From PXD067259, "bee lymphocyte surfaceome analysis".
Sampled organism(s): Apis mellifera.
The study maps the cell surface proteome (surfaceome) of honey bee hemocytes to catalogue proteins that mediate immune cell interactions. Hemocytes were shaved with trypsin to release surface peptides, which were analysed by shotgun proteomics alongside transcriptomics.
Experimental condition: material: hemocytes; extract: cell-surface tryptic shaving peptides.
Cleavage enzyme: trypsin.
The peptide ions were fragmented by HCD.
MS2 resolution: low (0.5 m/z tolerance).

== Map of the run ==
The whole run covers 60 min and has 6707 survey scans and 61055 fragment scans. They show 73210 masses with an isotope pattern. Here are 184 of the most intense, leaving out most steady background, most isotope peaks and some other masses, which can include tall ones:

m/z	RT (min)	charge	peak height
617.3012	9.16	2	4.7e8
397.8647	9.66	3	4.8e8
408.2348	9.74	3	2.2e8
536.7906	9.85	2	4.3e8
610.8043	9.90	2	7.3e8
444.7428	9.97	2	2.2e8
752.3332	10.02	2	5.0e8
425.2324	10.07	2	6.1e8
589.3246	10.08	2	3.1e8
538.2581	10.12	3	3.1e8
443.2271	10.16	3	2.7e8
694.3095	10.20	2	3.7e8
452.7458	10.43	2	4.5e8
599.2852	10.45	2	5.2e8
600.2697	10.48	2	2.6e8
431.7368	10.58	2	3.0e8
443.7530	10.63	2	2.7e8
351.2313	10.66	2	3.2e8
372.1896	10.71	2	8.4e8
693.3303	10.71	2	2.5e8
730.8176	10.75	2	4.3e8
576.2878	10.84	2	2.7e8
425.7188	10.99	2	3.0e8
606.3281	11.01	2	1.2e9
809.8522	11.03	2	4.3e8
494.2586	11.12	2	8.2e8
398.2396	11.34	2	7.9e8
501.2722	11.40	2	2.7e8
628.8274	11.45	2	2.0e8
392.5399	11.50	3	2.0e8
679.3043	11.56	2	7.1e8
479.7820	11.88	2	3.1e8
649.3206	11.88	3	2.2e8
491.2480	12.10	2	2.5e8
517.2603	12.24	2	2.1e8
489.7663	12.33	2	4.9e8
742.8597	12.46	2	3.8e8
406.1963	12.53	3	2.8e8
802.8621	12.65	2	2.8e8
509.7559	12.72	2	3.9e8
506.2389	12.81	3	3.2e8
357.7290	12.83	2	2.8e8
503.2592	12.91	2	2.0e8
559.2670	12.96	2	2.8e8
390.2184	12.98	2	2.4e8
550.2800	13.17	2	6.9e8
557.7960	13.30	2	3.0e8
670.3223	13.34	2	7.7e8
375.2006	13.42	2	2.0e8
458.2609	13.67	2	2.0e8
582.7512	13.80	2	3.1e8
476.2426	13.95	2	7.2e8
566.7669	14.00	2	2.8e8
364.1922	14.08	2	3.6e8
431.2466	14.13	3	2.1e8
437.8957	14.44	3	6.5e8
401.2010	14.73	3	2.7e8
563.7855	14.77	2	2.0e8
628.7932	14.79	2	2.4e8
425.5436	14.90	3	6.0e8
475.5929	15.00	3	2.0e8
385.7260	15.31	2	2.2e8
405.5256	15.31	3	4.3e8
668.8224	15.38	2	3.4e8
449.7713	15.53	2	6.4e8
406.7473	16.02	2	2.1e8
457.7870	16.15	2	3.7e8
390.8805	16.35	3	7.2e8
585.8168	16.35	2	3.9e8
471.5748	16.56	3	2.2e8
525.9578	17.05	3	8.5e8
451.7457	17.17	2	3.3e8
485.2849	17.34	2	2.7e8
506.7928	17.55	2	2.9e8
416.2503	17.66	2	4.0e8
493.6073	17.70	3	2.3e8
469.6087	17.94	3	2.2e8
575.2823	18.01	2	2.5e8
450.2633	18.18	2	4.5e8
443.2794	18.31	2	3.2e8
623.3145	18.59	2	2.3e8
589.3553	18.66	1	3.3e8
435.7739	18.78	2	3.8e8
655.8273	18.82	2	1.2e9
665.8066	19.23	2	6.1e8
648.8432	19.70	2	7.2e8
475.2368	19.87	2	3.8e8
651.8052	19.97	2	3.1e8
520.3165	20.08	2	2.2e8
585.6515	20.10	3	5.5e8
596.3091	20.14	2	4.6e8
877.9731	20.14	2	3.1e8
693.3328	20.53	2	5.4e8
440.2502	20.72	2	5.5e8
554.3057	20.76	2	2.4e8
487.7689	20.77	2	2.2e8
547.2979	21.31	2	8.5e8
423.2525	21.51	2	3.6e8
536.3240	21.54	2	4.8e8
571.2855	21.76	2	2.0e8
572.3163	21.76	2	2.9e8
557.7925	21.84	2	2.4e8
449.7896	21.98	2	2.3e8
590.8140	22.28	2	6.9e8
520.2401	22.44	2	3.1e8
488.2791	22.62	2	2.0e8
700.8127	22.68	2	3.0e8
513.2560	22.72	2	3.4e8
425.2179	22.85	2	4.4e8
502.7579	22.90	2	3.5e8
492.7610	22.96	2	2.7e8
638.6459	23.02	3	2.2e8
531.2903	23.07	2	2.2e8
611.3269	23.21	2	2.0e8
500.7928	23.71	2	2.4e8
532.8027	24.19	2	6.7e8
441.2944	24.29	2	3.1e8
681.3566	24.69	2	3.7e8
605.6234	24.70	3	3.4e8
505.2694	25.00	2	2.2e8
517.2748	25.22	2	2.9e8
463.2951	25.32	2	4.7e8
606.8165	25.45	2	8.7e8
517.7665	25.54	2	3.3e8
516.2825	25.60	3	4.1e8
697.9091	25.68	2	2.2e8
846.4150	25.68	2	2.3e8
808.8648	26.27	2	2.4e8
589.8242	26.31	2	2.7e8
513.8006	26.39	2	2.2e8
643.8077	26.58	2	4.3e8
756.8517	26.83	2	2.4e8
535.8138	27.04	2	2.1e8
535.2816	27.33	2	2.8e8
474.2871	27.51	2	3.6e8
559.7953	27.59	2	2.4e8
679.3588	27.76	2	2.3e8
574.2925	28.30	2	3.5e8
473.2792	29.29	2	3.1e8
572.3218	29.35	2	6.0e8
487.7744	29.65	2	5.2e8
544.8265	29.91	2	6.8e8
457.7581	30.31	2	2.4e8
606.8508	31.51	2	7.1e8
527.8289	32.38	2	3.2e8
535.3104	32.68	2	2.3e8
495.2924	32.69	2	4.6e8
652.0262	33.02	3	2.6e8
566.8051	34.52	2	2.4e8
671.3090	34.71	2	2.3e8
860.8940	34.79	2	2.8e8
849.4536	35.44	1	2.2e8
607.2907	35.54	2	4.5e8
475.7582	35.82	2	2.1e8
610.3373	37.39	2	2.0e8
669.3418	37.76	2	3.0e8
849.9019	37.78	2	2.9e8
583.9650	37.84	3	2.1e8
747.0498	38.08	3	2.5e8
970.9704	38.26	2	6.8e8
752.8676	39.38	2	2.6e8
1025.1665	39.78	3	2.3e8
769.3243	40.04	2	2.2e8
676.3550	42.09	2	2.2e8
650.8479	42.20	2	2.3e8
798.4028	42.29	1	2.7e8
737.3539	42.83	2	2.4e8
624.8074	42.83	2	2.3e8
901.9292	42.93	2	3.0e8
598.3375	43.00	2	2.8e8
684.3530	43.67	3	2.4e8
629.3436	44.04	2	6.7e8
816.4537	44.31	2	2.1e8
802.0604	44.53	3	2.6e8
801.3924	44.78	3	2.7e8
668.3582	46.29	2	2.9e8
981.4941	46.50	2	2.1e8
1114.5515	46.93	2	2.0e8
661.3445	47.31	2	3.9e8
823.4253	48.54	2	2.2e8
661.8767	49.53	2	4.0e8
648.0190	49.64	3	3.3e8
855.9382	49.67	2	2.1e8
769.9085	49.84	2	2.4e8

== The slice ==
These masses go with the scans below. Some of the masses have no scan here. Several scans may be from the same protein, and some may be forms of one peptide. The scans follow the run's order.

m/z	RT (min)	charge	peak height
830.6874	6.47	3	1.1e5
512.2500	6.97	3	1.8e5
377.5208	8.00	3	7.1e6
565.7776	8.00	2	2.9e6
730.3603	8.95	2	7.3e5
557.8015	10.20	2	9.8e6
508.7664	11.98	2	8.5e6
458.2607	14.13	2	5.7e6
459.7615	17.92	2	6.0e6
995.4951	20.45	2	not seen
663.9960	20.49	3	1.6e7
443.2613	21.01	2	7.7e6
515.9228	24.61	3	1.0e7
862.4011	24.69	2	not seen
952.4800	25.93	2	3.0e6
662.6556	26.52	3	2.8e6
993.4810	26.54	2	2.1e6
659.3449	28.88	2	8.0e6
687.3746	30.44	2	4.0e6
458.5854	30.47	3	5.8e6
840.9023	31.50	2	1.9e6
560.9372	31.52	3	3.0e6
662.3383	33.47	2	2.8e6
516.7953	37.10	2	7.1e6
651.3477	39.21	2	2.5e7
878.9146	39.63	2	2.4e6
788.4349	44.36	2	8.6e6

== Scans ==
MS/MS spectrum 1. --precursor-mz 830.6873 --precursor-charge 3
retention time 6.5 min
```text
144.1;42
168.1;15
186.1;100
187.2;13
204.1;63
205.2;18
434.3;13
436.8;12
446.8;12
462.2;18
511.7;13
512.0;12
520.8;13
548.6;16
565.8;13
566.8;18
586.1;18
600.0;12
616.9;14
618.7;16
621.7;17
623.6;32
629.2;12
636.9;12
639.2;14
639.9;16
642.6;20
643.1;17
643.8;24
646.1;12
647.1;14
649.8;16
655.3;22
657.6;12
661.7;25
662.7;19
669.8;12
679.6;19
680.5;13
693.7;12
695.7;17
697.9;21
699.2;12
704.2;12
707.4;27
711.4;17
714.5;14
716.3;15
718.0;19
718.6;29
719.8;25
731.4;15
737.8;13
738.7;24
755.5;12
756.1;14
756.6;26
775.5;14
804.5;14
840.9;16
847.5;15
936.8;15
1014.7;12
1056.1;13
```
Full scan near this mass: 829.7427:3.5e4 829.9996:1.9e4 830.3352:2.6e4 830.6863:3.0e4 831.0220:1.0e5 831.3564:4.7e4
What each peak is: no ion series assigned
Best match: no peptide assigned

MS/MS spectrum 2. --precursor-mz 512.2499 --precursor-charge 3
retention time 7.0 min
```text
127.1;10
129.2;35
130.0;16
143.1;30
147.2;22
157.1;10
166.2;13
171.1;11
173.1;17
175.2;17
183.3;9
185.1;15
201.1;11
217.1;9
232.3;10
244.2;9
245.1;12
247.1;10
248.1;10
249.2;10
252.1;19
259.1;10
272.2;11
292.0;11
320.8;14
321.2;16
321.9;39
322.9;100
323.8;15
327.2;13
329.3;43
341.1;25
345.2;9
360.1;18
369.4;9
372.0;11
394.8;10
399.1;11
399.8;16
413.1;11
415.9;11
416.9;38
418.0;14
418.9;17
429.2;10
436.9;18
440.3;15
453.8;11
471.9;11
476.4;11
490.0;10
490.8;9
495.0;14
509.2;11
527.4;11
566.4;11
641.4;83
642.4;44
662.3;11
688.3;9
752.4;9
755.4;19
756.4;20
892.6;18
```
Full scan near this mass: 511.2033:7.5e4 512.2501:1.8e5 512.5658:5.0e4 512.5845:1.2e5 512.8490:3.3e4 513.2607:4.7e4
What each peak is: 175.2 y1, 232.3 y2, 329.3 y3, 641.4 y6, 755.4 y7, 892.6 y8, 143.1 b2, 272.2 b3, 157.1 y1-H2O, 440.3 y4-NH3, 244.2 a3, 642.4 y6 isotope
Best match: AAESGVQHNPSQPGR (firm)
From: Ras-related protein Rab-14 (LOC413614, A0A7M7R8L8)

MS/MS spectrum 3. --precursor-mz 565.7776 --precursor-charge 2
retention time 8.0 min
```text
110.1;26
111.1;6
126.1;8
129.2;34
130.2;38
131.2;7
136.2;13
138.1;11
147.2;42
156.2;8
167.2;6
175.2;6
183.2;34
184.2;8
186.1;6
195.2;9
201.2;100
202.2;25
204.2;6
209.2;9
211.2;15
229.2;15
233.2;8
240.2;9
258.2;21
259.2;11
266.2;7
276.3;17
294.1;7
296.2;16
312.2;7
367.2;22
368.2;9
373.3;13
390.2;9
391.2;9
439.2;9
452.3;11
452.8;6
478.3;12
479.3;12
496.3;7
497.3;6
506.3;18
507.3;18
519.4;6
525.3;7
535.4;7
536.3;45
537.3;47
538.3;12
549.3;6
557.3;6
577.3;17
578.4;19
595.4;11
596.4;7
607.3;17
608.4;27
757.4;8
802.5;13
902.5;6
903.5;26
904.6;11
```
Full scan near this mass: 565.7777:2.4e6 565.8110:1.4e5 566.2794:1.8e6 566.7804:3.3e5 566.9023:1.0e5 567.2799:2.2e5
What each peak is: 147.2 y1, 276.3 y2, 439.2 y3, 536.3 y4, 607.3 y5, 902.5 y8, 229.2 b2, 595.4 b6, 129.2 y1-H2O, 130.2 y1-NH3, 258.2 y2-H2O, 519.4 y4-NH3, 211.2 b2-H2O, 312.2 b3-H2O, 506.3 b5-H2O, 577.3 b6-H2O, 201.2 a2, 496.3 a5, 110.1 imm. H, 136.2 imm. Y
Best match: EVTGHAPYEK (firm)
From: 60S ribosomal protein L36 (551870, A0A7M7GUZ2)

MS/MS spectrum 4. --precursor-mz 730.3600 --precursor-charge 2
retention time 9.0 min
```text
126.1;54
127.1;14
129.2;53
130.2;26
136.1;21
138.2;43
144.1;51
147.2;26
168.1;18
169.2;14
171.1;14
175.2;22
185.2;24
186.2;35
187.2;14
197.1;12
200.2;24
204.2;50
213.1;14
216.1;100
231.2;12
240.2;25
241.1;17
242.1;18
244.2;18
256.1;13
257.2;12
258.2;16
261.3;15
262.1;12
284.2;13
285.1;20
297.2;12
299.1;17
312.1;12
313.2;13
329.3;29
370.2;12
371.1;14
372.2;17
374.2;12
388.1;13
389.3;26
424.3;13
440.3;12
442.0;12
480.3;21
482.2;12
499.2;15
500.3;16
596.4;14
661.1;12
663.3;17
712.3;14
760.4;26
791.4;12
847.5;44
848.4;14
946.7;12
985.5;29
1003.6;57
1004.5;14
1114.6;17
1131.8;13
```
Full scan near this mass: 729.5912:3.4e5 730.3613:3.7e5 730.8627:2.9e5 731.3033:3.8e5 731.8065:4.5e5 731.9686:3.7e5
What each peak is: 147.2 y1, 204.2 y2, 261.3 y3, 389.3 y4, 760.4 y7, 847.5 y8, 424.3 y8(2+), 1003.6 y10, 216.1 b2, 329.3 b3, 129.2 y1-H2O, 186.2 y2-H2O, 499.2 y5-H2O, 500.3 y5-NH3, 985.5 y10-H2O, 312.1 b3-NH3, 440.3 b4-NH3, 596.4 b6-NH3, 848.4 y8 isotope, 1004.5 y10 isotope
Best match: TNLQGVSNEQQGGK (firm)
From: Ras-related protein Rab-14 (LOC413614, A0A7M7R8L8)

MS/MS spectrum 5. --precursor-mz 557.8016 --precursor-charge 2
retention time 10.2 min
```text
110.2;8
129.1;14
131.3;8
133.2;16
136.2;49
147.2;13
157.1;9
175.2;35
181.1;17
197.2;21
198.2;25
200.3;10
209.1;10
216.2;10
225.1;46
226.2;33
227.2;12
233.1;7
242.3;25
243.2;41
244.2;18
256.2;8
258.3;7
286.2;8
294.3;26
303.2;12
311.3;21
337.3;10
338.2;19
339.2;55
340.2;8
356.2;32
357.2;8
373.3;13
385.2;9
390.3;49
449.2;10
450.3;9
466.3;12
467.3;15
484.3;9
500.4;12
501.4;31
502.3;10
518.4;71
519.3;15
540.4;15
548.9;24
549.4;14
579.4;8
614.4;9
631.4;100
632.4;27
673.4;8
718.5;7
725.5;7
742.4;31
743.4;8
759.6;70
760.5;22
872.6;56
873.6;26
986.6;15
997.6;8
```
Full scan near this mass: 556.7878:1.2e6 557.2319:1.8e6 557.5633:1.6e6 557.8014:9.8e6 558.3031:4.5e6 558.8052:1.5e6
What each peak is: 147.2 y1, 631.4 y5, 759.6 y6, 872.6 y7, 986.6 y8, 243.2 b2, 356.2 b3, 484.3 b4, 129.1 y1-H2O, 258.3 y2-NH3, 500.4 y4-NH3, 614.4 y5-NH3, 742.4 y6-NH3, 225.1 b2-H2O, 338.2 b3-H2O, 339.2 b3-NH3, 466.3 b4-H2O, 467.3 b4-NH3, 548.9 precursor-H2O(2+), 357.2 b3 isotope, 632.4 y5 isotope, 743.4 y6-NH3 isotope, 760.5 y6 isotope, 873.6 y7 isotope
Best match: QNLQNQNKK (good)
From: Uncharacterized protein PF11_0213 isoform X1 (LOC100576413, A0A7M7L729)

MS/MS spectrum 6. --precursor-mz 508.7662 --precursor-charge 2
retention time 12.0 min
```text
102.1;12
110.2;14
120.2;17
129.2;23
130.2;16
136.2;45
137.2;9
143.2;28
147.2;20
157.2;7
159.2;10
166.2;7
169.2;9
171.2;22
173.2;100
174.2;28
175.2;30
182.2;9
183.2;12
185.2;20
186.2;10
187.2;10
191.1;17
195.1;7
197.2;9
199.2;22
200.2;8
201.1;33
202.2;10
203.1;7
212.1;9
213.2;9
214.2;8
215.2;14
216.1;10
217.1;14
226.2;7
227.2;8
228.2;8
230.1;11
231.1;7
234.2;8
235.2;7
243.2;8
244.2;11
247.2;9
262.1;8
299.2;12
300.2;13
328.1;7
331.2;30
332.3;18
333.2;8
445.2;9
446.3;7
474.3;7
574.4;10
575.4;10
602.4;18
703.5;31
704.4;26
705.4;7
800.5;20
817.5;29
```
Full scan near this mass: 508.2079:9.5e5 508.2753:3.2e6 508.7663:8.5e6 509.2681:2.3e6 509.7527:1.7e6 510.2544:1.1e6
What each peak is: 147.2 y1, 234.2 y2, 331.2 y3, 445.2 y4, 574.4 y5, 703.5 y6, 201.1 b2, 129.2 y1-H2O, 217.1 y2-NH3, 183.2 b2-H2O, 173.2 a2
Best match: SLLEENPSK (firm)
From: Longitudinals lacking protein-like (725311, A0A7M7IGU8)

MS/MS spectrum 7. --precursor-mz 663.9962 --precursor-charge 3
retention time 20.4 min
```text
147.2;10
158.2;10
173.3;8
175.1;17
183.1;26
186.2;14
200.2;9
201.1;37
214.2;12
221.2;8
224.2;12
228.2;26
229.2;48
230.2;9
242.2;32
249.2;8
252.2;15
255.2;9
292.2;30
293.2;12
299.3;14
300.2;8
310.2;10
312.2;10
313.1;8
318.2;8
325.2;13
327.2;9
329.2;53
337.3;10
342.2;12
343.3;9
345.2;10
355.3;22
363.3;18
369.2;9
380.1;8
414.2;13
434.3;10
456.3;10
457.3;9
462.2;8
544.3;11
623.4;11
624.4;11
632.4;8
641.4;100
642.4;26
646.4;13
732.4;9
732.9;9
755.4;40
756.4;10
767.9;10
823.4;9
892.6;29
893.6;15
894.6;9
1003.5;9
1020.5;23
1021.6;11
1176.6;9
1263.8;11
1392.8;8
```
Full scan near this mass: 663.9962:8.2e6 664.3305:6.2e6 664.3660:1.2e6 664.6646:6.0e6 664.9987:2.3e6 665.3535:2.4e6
Against scan 2, the neutral mass is about 455.24 Da heavier. The peaks in common include scan 2's y1, y3, y6 and y7.
What each peak is: 175.1 y1, 329.2 y3, 457.3 y4, 544.3 y5, 641.4 y6, 755.4 y7, 1020.5 y9, 1176.6 y11, 1263.8 y12, 632.4 y12(2+), 1392.8 y13, 732.4 y14(2+), 229.2 b2, 342.2 b3, 456.3 b4, 214.2 y2-H2O, 312.2 y3-NH3, 624.4 y6-NH3, 1003.5 y9-NH3, 201.1 a2, 623.4 y6-H2O or y12-H2O(2+), 642.4 y6 isotope, 756.4 y7 isotope, 1021.6 y9 isotope
Best match: LDLNAAESGVQHNPSQPGR (firm)
From: Ras-related protein Rab-14 (LOC413614, A0A7M7R8L8)

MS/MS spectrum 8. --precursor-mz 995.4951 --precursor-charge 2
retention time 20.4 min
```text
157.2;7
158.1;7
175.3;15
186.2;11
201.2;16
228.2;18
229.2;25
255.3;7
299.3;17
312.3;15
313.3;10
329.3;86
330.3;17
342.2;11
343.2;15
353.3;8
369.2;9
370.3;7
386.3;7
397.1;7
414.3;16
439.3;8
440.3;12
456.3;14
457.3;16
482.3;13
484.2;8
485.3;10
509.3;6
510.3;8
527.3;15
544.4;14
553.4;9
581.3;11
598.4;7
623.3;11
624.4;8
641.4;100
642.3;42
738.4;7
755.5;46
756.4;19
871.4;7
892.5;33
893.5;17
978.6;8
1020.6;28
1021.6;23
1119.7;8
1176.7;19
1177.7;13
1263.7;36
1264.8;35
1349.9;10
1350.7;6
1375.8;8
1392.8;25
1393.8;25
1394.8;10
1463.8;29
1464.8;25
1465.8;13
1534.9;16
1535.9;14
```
The same neutral mass as scan 7, in a different charge state and at about the same time. The peaks in common include scan 7's y4, y5, y6, y7, y9, y11, y12 and y13.
What each peak is: 175.3 y1, 329.3 y3, 457.3 y4, 544.4 y5, 641.4 y6, 755.5 y7, 892.5 y8, 1020.6 y9, 1119.7 y10, 1176.7 y11, 1263.7 y12, 1392.8 y13, 1463.8 y14, 1534.9 y15, 229.2 b2, 342.2 b3, 456.3 b4, 598.4 b6, 871.4 b9, 1349.9 b13, 157.2 y1-H2O, 312.3 y3-NH3, 440.3 y4-NH3, 738.4 y7-NH3, 1375.8 y13-NH3, 439.3 b4-NH3, 509.3 b5-H2O, 510.3 b5-NH3, 581.3 b6-NH3, 201.2 a2, 527.3 b5 or y5-NH3, 623.3 y6-H2O or y12-H2O(2+), 642.3 y6 isotope, 756.4 y7 isotope, 893.5 y8 isotope, 1021.6 y9 isotope, 1177.7 y11 isotope, 1264.8 y12 isotope, 1350.7 b13 isotope, 1393.8 y13 isotope, 1464.8 y14 isotope, 1535.9 y15 isotope
Best match: LDLNAAESGVQHNPSQPGR (firm)
From: Ras-related protein Rab-14 (LOC413614, A0A7M7R8L8)

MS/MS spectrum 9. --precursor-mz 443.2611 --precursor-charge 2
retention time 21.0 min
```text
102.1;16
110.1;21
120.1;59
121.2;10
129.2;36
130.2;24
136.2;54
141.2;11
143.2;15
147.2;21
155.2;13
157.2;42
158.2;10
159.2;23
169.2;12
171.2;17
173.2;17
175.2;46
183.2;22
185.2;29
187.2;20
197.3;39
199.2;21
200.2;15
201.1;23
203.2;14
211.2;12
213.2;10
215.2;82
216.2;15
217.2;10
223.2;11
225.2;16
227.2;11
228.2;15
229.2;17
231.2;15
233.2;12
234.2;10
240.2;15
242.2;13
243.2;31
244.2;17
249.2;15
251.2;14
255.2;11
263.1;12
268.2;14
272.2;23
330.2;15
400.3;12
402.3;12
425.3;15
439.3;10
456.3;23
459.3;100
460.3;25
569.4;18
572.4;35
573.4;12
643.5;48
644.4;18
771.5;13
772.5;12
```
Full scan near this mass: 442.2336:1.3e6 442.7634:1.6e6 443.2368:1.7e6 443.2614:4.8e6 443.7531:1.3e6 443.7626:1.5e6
What each peak is: 175.2 y1, 402.3 y3, 459.3 y4, 572.4 y5, 643.5 y6, 243.2 b2, 157.2 y1-H2O, 272.2 y2-NH3, 225.2 b2-H2O, 102.1 a1, 215.2 a2, 460.3 y4 isotope, 573.4 y5 isotope, 644.4 y6 isotope
Best match: ELAIGLNR (good); else ELAAVINR (speculative)
From: 60S ribosomal protein L36 (551870, A0A7M7GUZ2)

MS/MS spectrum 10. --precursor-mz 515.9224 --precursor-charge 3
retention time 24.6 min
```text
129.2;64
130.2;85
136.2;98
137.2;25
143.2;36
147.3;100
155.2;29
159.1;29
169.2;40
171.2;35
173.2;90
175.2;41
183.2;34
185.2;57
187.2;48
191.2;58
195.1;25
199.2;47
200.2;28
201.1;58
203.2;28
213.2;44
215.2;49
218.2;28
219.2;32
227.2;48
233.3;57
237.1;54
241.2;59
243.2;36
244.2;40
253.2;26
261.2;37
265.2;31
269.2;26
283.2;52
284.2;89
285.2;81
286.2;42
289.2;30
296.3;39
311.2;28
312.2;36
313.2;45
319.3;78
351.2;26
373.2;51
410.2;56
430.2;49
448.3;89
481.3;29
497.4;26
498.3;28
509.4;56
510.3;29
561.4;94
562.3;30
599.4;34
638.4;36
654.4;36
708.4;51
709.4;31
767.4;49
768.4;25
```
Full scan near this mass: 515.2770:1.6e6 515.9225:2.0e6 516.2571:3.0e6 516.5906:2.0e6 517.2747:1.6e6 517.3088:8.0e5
What each peak is: 147.3 y1, 218.2 y2, 319.3 y3, 448.3 y4, 561.4 y5, 708.4 y6, 159.1 b2, 296.3 b3, 410.2 b4, 509.4 b5, 638.4 b6, 767.4 b7, 129.2 y1-H2O, 562.3 y5 isotope, 709.4 y6 isotope, 768.4 b7 isotope
Best match: TGHNVEEAFLETAK (firm)
From: Ras-related protein Rab-14 (LOC413614, A0A7M7R8L8)

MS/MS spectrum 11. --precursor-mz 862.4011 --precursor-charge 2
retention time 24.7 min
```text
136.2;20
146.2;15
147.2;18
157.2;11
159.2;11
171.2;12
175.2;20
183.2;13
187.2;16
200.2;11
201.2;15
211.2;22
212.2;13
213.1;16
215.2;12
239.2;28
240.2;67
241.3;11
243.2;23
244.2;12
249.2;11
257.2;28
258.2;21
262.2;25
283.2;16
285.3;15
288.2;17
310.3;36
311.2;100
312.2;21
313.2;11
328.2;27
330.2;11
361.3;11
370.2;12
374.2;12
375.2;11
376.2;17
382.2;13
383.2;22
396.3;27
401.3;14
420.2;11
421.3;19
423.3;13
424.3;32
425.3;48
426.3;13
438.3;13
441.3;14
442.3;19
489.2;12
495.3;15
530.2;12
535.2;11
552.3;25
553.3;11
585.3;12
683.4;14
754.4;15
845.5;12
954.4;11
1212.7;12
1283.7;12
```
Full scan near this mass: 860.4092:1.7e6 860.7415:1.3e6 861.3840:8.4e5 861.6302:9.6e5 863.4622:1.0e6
What each peak is: 147.2 y1, 310.3 y2, 438.3 y3, 552.3 y4, 683.4 y5, 754.4 y6, 954.4 y8, 1212.7 y10, 1283.7 y11, 257.2 b2, 328.2 b3, 441.3 b4, 420.2 y3-H2O, 421.3 y3-NH3, 239.2 b2-H2O, 240.2 b2-NH3, 311.2 b3-NH3, 423.3 b4-H2O, 424.3 b4-NH3, 495.3 b5-NH3, 136.2 imm. Y, 553.3 y4 isotope
Best match: QQALAEEEAAMNQYK (firm)
From: Phosphatidylinositol-binding clathrin assembly protein unc-11 isoform X1 (409435, A0A7M7GQW6)

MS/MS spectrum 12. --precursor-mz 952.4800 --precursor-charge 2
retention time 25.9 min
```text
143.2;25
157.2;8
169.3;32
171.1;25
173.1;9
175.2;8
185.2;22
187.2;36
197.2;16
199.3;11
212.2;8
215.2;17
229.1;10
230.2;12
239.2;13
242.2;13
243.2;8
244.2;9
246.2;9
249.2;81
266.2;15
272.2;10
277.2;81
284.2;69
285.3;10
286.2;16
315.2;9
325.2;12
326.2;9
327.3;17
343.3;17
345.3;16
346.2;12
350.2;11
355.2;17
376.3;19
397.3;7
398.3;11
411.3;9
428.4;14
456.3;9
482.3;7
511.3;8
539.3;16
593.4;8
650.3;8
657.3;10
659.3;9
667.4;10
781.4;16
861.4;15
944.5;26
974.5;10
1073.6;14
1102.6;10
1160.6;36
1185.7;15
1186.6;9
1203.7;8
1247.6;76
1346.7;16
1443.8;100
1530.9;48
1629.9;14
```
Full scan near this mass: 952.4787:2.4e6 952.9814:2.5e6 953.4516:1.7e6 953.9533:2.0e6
What each peak is: 246.2 y2, 171.1 b2, 284.2 b3, 355.2 b4, 456.3 b5, 229.1 y2-NH3, 266.2 b3-H2O, 650.3 b7-H2O, 143.2 a2, 327.3 a4, 428.4 a5
Best match: GILATPDHSHTGELQTLN (tentative)
From: Isocitrate dehydrogenase [NAD] subunit, mitochondrial (LOC552128, A0A7M7TFZ8), if the peptide is right

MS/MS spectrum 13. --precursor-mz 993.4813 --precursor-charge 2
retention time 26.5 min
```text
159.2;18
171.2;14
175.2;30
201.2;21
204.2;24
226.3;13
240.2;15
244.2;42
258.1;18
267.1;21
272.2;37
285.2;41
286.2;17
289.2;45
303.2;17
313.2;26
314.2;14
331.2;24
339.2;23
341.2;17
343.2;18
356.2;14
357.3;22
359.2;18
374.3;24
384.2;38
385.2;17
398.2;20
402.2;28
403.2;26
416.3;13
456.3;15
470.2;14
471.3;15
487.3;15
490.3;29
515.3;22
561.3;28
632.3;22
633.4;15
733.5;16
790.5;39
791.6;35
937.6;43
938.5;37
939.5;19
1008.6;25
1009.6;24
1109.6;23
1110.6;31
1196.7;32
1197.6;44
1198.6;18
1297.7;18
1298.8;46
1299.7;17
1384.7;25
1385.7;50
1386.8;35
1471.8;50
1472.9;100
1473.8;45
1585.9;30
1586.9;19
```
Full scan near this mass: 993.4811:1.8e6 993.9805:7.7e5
What each peak is: 175.2 y1, 289.2 y2, 490.3 y4, 561.3 y5, 632.3 y6, 733.5 y7, 937.6 y9, 1008.6 y10, 1109.6 y11, 1196.7 y12, 1297.7 y13, 1384.7 y14, 1471.8 y15, 244.2 b3, 331.2 b4, 402.2 b5, 515.3 b6, 272.2 y2-NH3, 226.3 b3-H2O, 313.2 b4-H2O, 303.2 a4, 374.3 a5, 487.3 a6, 790.5 y8 or b9
Best match: SGVSALSSTSTAFGTAASNNR (firm)
From: Phosphatidylinositol-binding clathrin assembly protein unc-11 isoform X1 (409435, A0A7M7GQW6)

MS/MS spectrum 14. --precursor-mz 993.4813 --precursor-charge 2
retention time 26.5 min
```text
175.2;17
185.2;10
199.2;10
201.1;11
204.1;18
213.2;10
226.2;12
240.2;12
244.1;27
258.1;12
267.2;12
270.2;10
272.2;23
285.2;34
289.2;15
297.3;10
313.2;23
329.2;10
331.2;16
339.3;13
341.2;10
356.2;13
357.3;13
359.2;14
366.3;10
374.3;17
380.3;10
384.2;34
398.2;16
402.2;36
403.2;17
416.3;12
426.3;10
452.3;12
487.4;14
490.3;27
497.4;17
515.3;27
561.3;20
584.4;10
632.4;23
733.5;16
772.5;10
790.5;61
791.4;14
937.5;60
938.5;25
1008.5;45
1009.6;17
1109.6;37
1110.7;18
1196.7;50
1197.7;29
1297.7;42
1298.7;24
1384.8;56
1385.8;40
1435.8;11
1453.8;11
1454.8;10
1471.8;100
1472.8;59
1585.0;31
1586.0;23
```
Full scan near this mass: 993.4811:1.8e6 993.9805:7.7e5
Same precursor as scan 13 and at about the same time. Shared peaks include that scan's y7, y9, y10, y11, y12, y13, y14 and y15.
What each peak is: 175.2 y1, 289.2 y2, 403.2 y3, 490.3 y4, 561.3 y5, 632.4 y6, 733.5 y7, 937.5 y9, 1008.5 y10, 1109.6 y11, 1196.7 y12, 1297.7 y13, 1384.8 y14, 1471.8 y15, 1585.0 y16, 244.1 b3, 331.2 b4, 402.2 b5, 515.3 b6, 272.2 y2-NH3, 226.2 b3-H2O, 313.2 b4-H2O, 384.2 b5-H2O, 497.4 b6-H2O, 584.4 b7-H2O, 374.3 a5, 487.4 a6, 772.5 b9-H2O or y8-H2O, 790.5 y8 or b9, 938.5 y9 isotope, 1009.6 y10 isotope, 1110.7 y11 isotope, 1197.7 y12 isotope, 1298.7 y13 isotope, 1385.8 y14 isotope, 1472.8 y15 isotope, 1586.0 y16 isotope
Best match: SGVSALSSTSTAFGTAASNNR (firm)
From: Phosphatidylinositol-binding clathrin assembly protein unc-11 isoform X1 (409435, A0A7M7GQW6)

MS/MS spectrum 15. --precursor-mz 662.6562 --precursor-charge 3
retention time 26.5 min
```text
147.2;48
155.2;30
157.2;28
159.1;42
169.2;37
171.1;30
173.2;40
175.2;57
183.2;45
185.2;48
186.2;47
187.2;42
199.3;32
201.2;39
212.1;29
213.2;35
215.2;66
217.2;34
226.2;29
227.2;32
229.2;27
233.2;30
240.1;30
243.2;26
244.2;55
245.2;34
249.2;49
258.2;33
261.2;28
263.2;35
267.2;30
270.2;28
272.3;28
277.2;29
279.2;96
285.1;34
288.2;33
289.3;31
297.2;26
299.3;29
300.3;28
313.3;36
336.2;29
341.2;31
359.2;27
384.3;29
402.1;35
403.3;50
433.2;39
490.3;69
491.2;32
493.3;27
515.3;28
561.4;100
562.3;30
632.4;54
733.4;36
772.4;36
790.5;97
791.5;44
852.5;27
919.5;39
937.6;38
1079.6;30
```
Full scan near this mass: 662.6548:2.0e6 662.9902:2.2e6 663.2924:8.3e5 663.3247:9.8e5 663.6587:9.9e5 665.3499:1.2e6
The same neutral mass as scan 13, in a different charge state and at about the same time. The peaks in common include scan 13's b6, y1, y2, y4, y5, y6, y7 and y9.
What each peak is: 175.2 y1, 289.3 y2, 403.3 y3, 490.3 y4, 561.4 y5, 632.4 y6, 733.4 y7, 937.6 y9, 244.2 b3, 515.3 b6, 157.2 y1-H2O, 272.3 y2-NH3, 226.2 b3-H2O, 313.3 b4-H2O, 384.3 b5-H2O, 790.5 y8 or b9, 562.3 y5 isotope
Best match: SGVSALSSTSTAFGTAASNNR (firm)
From: Phosphatidylinositol-binding clathrin assembly protein unc-11 isoform X1 (409435, A0A7M7GQW6)

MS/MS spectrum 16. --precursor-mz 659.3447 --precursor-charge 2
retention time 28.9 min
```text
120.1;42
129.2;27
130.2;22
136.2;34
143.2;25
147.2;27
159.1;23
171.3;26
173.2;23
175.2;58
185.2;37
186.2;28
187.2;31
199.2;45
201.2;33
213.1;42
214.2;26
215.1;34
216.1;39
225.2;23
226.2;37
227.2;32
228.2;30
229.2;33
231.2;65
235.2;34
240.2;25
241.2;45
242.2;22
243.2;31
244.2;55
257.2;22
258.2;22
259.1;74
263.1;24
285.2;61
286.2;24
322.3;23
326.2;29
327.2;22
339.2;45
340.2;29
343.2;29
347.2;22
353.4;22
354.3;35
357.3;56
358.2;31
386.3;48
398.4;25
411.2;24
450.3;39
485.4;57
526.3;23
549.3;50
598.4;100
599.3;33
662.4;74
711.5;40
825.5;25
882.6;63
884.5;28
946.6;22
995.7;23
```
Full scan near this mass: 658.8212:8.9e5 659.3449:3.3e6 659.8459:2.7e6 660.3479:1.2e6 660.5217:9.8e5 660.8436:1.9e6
What each peak is: 175.2 y1, 322.3 y2, 450.3 y3, 549.3 y4, 662.4 y5, 946.6 y8, 259.1 b2, 241.2 b2-H2O, 354.3 b3-H2O, 411.2 b4-H2O, 526.3 b5-NH3, 231.2 a2
Best match: EELGNILVQM[Oxidation]R (firm)
From: 60S ribosomal protein L36 (551870, A0A7M7GUZ2)

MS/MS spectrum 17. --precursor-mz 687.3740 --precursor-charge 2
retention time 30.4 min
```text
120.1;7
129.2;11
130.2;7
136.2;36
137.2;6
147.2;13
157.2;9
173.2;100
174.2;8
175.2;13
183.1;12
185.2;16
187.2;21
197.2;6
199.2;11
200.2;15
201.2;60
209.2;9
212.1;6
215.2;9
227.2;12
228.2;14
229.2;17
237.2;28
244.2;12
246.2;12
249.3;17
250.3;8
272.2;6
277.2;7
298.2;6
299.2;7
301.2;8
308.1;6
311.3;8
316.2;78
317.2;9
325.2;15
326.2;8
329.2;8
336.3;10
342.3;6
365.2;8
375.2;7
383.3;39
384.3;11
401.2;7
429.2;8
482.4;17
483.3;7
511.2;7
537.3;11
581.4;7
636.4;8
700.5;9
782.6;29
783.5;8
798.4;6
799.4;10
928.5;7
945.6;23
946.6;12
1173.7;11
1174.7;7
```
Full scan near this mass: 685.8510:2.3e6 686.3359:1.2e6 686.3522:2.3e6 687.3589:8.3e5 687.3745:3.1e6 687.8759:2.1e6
What each peak is: 147.2 y1, 246.2 y2, 383.3 y3, 482.4 y4, 581.4 y5, 782.6 y7, 945.6 y8, 1173.7 y10, 201.2 b2, 316.2 b3, 429.2 b4, 129.2 y1-H2O, 228.2 y2-H2O, 229.2 y2-NH3, 365.2 y3-H2O, 928.5 y8-NH3, 183.1 b2-H2O, 298.2 b3-H2O, 299.2 b3-NH3, 173.2 a2, 401.2 a4, 136.2 imm. Y, 384.3 y3 isotope, 483.3 y4 isotope, 783.5 y7 isotope, 946.6 y8 isotope, 1174.7 y10 isotope
Best match: SLDLYSNVVHVK (firm)
From: Isocitrate dehydrogenase [NAD] subunit, mitochondrial (LOC552128, A0A7M7TFZ8)

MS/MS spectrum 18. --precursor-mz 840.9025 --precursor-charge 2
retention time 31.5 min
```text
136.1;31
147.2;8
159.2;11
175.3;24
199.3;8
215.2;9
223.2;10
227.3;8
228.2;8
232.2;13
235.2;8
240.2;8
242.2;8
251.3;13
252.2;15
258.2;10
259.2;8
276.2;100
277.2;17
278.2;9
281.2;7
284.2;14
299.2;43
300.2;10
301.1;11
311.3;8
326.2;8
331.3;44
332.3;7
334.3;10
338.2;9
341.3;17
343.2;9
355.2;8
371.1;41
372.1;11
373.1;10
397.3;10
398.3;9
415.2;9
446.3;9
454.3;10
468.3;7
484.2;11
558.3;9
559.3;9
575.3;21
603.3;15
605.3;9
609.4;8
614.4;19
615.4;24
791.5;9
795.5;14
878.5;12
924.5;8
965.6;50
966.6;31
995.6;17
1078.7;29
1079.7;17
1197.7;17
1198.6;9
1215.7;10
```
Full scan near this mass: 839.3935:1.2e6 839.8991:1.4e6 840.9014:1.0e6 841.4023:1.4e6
What each peak is: 175.3 y1, 276.2 y2, 605.3 y5, 791.5 y6, 878.5 y7, 965.6 y8, 1078.7 y9, 1215.7 y10, 603.3 b5, 258.2 y2-H2O, 1197.7 y10-H2O, 334.3 b3-H2O, 575.3 a5, 136.1 imm. Y, 159.2 imm. W, 966.6 y8 isotope, 1079.7 y9 isotope, 1198.6 y10-H2O isotope
Best match: STYNHLSSWLTDTR (firm)
From: Ras-related protein Rab-14 (LOC413614, A0A7M7R8L8)

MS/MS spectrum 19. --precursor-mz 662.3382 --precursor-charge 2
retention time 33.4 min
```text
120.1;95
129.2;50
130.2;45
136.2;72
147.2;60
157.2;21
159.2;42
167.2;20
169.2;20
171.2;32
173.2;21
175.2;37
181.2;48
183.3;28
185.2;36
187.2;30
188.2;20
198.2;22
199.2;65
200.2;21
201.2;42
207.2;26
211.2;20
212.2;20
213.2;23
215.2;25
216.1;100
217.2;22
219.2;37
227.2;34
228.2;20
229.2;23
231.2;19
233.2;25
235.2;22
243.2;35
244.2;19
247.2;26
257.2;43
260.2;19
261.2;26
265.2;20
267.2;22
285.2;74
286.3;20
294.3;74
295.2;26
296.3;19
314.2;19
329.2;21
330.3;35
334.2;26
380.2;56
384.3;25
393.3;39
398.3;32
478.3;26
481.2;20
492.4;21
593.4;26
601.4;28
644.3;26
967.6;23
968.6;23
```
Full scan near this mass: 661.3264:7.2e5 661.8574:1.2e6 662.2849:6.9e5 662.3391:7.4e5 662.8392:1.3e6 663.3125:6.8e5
What each peak is: 147.2 y1, 294.3 y2, 393.3 y3, 492.4 y4, 593.4 y5, 216.1 b2, 330.3 b3, 129.2 y1-H2O, 198.2 b2-H2O, 120.1 imm. F, 159.2 imm. W
Best match: SQNTNWTVVFK (firm)
From: Phosphatidylinositol-binding clathrin assembly protein unc-11 isoform X1 (409435, A0A7M7GQW6)

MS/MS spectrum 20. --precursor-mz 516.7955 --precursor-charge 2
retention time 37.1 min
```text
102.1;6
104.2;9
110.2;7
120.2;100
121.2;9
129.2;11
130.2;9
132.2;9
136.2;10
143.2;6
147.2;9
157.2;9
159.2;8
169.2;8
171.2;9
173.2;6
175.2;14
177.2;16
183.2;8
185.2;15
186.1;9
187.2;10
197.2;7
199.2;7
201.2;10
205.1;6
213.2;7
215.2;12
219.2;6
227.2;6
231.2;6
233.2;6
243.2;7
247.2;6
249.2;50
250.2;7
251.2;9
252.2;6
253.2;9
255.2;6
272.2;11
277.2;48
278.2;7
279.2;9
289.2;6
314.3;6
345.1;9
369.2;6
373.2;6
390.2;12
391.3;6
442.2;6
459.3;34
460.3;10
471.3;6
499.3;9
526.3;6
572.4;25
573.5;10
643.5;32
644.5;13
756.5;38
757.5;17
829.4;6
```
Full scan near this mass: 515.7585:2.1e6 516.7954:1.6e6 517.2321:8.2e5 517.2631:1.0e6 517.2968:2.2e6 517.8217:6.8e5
Relative to scan 9, the neutral mass is about 147.07 Da heavier. Recurring here: scan 9's y1, y4, y5 and y6. Shifted by that mass: that scan's b2 to 390.2 (b3 here).
What each peak is: 175.2 y1, 289.2 y2, 459.3 y4, 572.4 y5, 643.5 y6, 756.5 y7, 277.2 b2, 390.2 b3, 157.2 y1-H2O, 272.2 y2-NH3, 442.2 y4-NH3, 249.2 a2, 460.3 y4 isotope, 573.5 y5 isotope, 644.5 y6 isotope, 757.5 y7 isotope
Best match: FELAIGLNR (firm)
From: 60S ribosomal protein L36 (551870, A0A7M7GUZ2)

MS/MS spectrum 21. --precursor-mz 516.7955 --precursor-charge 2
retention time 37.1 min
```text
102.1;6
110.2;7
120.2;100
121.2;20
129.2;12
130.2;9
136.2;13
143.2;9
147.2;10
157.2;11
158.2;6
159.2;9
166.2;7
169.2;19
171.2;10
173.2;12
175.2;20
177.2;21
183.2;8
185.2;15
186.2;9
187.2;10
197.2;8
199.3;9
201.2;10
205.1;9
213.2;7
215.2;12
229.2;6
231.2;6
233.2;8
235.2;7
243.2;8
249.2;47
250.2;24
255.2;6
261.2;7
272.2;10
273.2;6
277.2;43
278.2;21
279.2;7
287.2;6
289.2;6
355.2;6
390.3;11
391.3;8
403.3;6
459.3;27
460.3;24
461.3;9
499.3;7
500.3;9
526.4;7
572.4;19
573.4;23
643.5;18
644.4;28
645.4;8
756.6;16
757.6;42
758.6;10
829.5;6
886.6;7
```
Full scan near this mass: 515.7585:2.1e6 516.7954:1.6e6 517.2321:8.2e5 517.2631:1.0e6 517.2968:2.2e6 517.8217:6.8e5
Same precursor as scan 20 and at about the same time. Recurring here: scan 20's b2, b3, y1, y2, y4, y5, y6 and y7.
What each peak is: 175.2 y1, 289.2 y2, 459.3 y4, 572.4 y5, 643.5 y6, 756.6 y7, 277.2 b2, 390.3 b3, 157.2 y1-H2O, 272.2 y2-NH3, 249.2 a2
Best match: FELAIGLNR (firm)
From: 60S ribosomal protein L36 (551870, A0A7M7GUZ2)

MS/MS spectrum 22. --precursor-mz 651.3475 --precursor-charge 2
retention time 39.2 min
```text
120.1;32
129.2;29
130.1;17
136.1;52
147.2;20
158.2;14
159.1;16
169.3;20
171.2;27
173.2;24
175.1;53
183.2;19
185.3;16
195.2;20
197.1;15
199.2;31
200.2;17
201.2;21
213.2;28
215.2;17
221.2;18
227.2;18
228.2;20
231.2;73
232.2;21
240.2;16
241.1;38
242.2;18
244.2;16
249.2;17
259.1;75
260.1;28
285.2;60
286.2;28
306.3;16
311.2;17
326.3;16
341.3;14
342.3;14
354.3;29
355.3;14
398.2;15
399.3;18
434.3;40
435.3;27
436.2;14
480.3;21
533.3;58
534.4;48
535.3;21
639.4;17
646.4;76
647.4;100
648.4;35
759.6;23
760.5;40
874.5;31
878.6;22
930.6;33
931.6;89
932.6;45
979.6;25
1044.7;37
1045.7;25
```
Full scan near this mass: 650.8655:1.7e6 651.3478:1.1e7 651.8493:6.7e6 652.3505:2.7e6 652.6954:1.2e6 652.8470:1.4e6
Against scan 16, this peptide measures about 15.99 Da lighter. Shared peaks include scan 16's b2 and y1. Shifted by that mass: scan 16's y2 to 306.3, y3 to 434.3, y4 to 533.3, y5 to 646.4, y8 to 930.6.
What each peak is: 175.1 y1, 306.3 y2, 434.3 y3, 533.3 y4, 646.4 y5, 759.6 y6, 930.6 y8, 259.1 b2, 158.2 y1-NH3, 241.1 b2-H2O, 354.3 b3-H2O, 639.4 b6-NH3, 979.6 b9-NH3, 231.2 a2
Best match: EELGNILVQMR (firm)
From: 60S ribosomal protein L36 (551870, A0A7M7GUZ2)

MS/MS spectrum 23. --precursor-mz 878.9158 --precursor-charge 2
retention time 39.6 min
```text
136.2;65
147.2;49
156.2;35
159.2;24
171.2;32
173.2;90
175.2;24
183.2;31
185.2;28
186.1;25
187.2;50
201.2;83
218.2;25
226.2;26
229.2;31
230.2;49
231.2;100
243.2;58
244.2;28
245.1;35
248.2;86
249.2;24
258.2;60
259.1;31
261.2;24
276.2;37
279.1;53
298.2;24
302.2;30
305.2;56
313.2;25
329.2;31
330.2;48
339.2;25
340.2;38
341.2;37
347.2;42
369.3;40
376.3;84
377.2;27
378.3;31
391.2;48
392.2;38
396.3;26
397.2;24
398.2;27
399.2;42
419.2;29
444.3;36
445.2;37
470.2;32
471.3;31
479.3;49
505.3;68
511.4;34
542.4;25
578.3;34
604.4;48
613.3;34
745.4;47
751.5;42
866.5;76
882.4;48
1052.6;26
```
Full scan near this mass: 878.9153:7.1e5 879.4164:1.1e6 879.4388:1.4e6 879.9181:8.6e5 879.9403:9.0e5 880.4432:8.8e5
What each peak is: 147.2 y1, 218.2 y2, 305.2 y3, 376.3 y4, 505.3 y5, 604.4 y6, 751.5 y7, 882.4 y8, 1052.6 y10, 276.2 b2, 347.2 b3, 329.2 b3-H2O, 330.2 b3-NH3, 444.3 b4-H2O, 445.2 b4-NH3, 248.2 a2, 377.2 y4 isotope
Best match: QFADENGLMFVEASAK (firm)
From: Ras-related protein Rab-14 (LOC413614, A0A7M7R8L8)

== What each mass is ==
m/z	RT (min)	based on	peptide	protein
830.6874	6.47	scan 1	not assigned	-
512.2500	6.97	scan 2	AAESGVQHNPSQPGR	Ras-related protein Rab-14 (A0A7M7R8L8)
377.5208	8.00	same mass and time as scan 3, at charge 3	EVTGHAPYEK	60S ribosomal protein L36 (A0A7M7GUZ2)
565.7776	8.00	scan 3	EVTGHAPYEK	60S ribosomal protein L36 (A0A7M7GUZ2)
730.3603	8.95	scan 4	TNLQGVSNEQQGGK	Ras-related protein Rab-14 (A0A7M7R8L8)
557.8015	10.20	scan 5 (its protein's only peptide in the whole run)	QNLQNQNKK	Uncharacterized protein PF11_0213 isoform X1 (A0A7M7L729) (rests on one peptide)
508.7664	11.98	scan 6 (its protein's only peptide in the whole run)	SLLEENPSK	Longitudinals lacking protein-like (A0A7M7IGU8) (rests on one peptide)
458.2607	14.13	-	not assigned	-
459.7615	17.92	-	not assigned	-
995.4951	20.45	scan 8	LDLNAAESGVQHNPSQPGR	Ras-related protein Rab-14 (A0A7M7R8L8)
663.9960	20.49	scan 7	LDLNAAESGVQHNPSQPGR	Ras-related protein Rab-14 (A0A7M7R8L8)
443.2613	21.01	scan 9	ELAIGLNR	60S ribosomal protein L36 (A0A7M7GUZ2)
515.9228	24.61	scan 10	TGHNVEEAFLETAK	Ras-related protein Rab-14 (A0A7M7R8L8)
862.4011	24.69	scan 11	QQALAEEEAAMNQYK	Phosphatidylinositol-binding clathrin assembly protein unc-11 isoform X1 (A0A7M7GQW6)
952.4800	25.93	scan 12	GILATPDHSHTGELQTLN (only a guess)	Isocitrate dehydrogenase [NAD] subunit, mitochondrial (A0A7M7TFZ8), if the peptide is right
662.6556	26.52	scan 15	SGVSALSSTSTAFGTAASNNR	Phosphatidylinositol-binding clathrin assembly protein unc-11 isoform X1 (A0A7M7GQW6)
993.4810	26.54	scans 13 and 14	SGVSALSSTSTAFGTAASNNR	Phosphatidylinositol-binding clathrin assembly protein unc-11 isoform X1 (A0A7M7GQW6)
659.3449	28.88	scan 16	EELGNILVQM[Oxidation]R	60S ribosomal protein L36 (A0A7M7GUZ2)
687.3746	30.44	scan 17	SLDLYSNVVHVK	Isocitrate dehydrogenase [NAD] subunit, mitochondrial (A0A7M7TFZ8)
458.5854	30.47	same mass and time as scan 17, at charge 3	SLDLYSNVVHVK	Isocitrate dehydrogenase [NAD] subunit, mitochondrial (A0A7M7TFZ8)
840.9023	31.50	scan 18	STYNHLSSWLTDTR	Ras-related protein Rab-14 (A0A7M7R8L8)
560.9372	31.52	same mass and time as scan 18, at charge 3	STYNHLSSWLTDTR	Ras-related protein Rab-14 (A0A7M7R8L8)
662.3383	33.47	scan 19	SQNTNWTVVFK	Phosphatidylinositol-binding clathrin assembly protein unc-11 isoform X1 (A0A7M7GQW6)
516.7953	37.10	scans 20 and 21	FELAIGLNR	60S ribosomal protein L36 (A0A7M7GUZ2)
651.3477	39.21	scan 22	EELGNILVQMR	60S ribosomal protein L36 (A0A7M7GUZ2)
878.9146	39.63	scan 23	QFADENGLMFVEASAK	Ras-related protein Rab-14 (A0A7M7R8L8)
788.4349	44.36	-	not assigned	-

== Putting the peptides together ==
- Scans 2, 4, 7, 8, 10, 18 and 23: 6 peptides of Ras-related protein Rab-14 (LOC413614, A0A7M7R8L8). These scans cover residues 97-110, 141-170 and 181-213 of its 218 residues.
- Scans 3, 9, 16, 20, 21 and 22: 4 peptides of 60S ribosomal protein L36 (551870, A0A7M7GUZ2). These scans cover residues 5-13, 57-66 and 99-109 of its 115 residues.
- Scans 11, 13, 14, 15 and 19: 3 peptides of Phosphatidylinositol-binding clathrin assembly protein unc-11 isoform X1 (409435, A0A7M7GQW6). These scans cover residues 67-77, 314-334 and 349-363 of its 891 residues.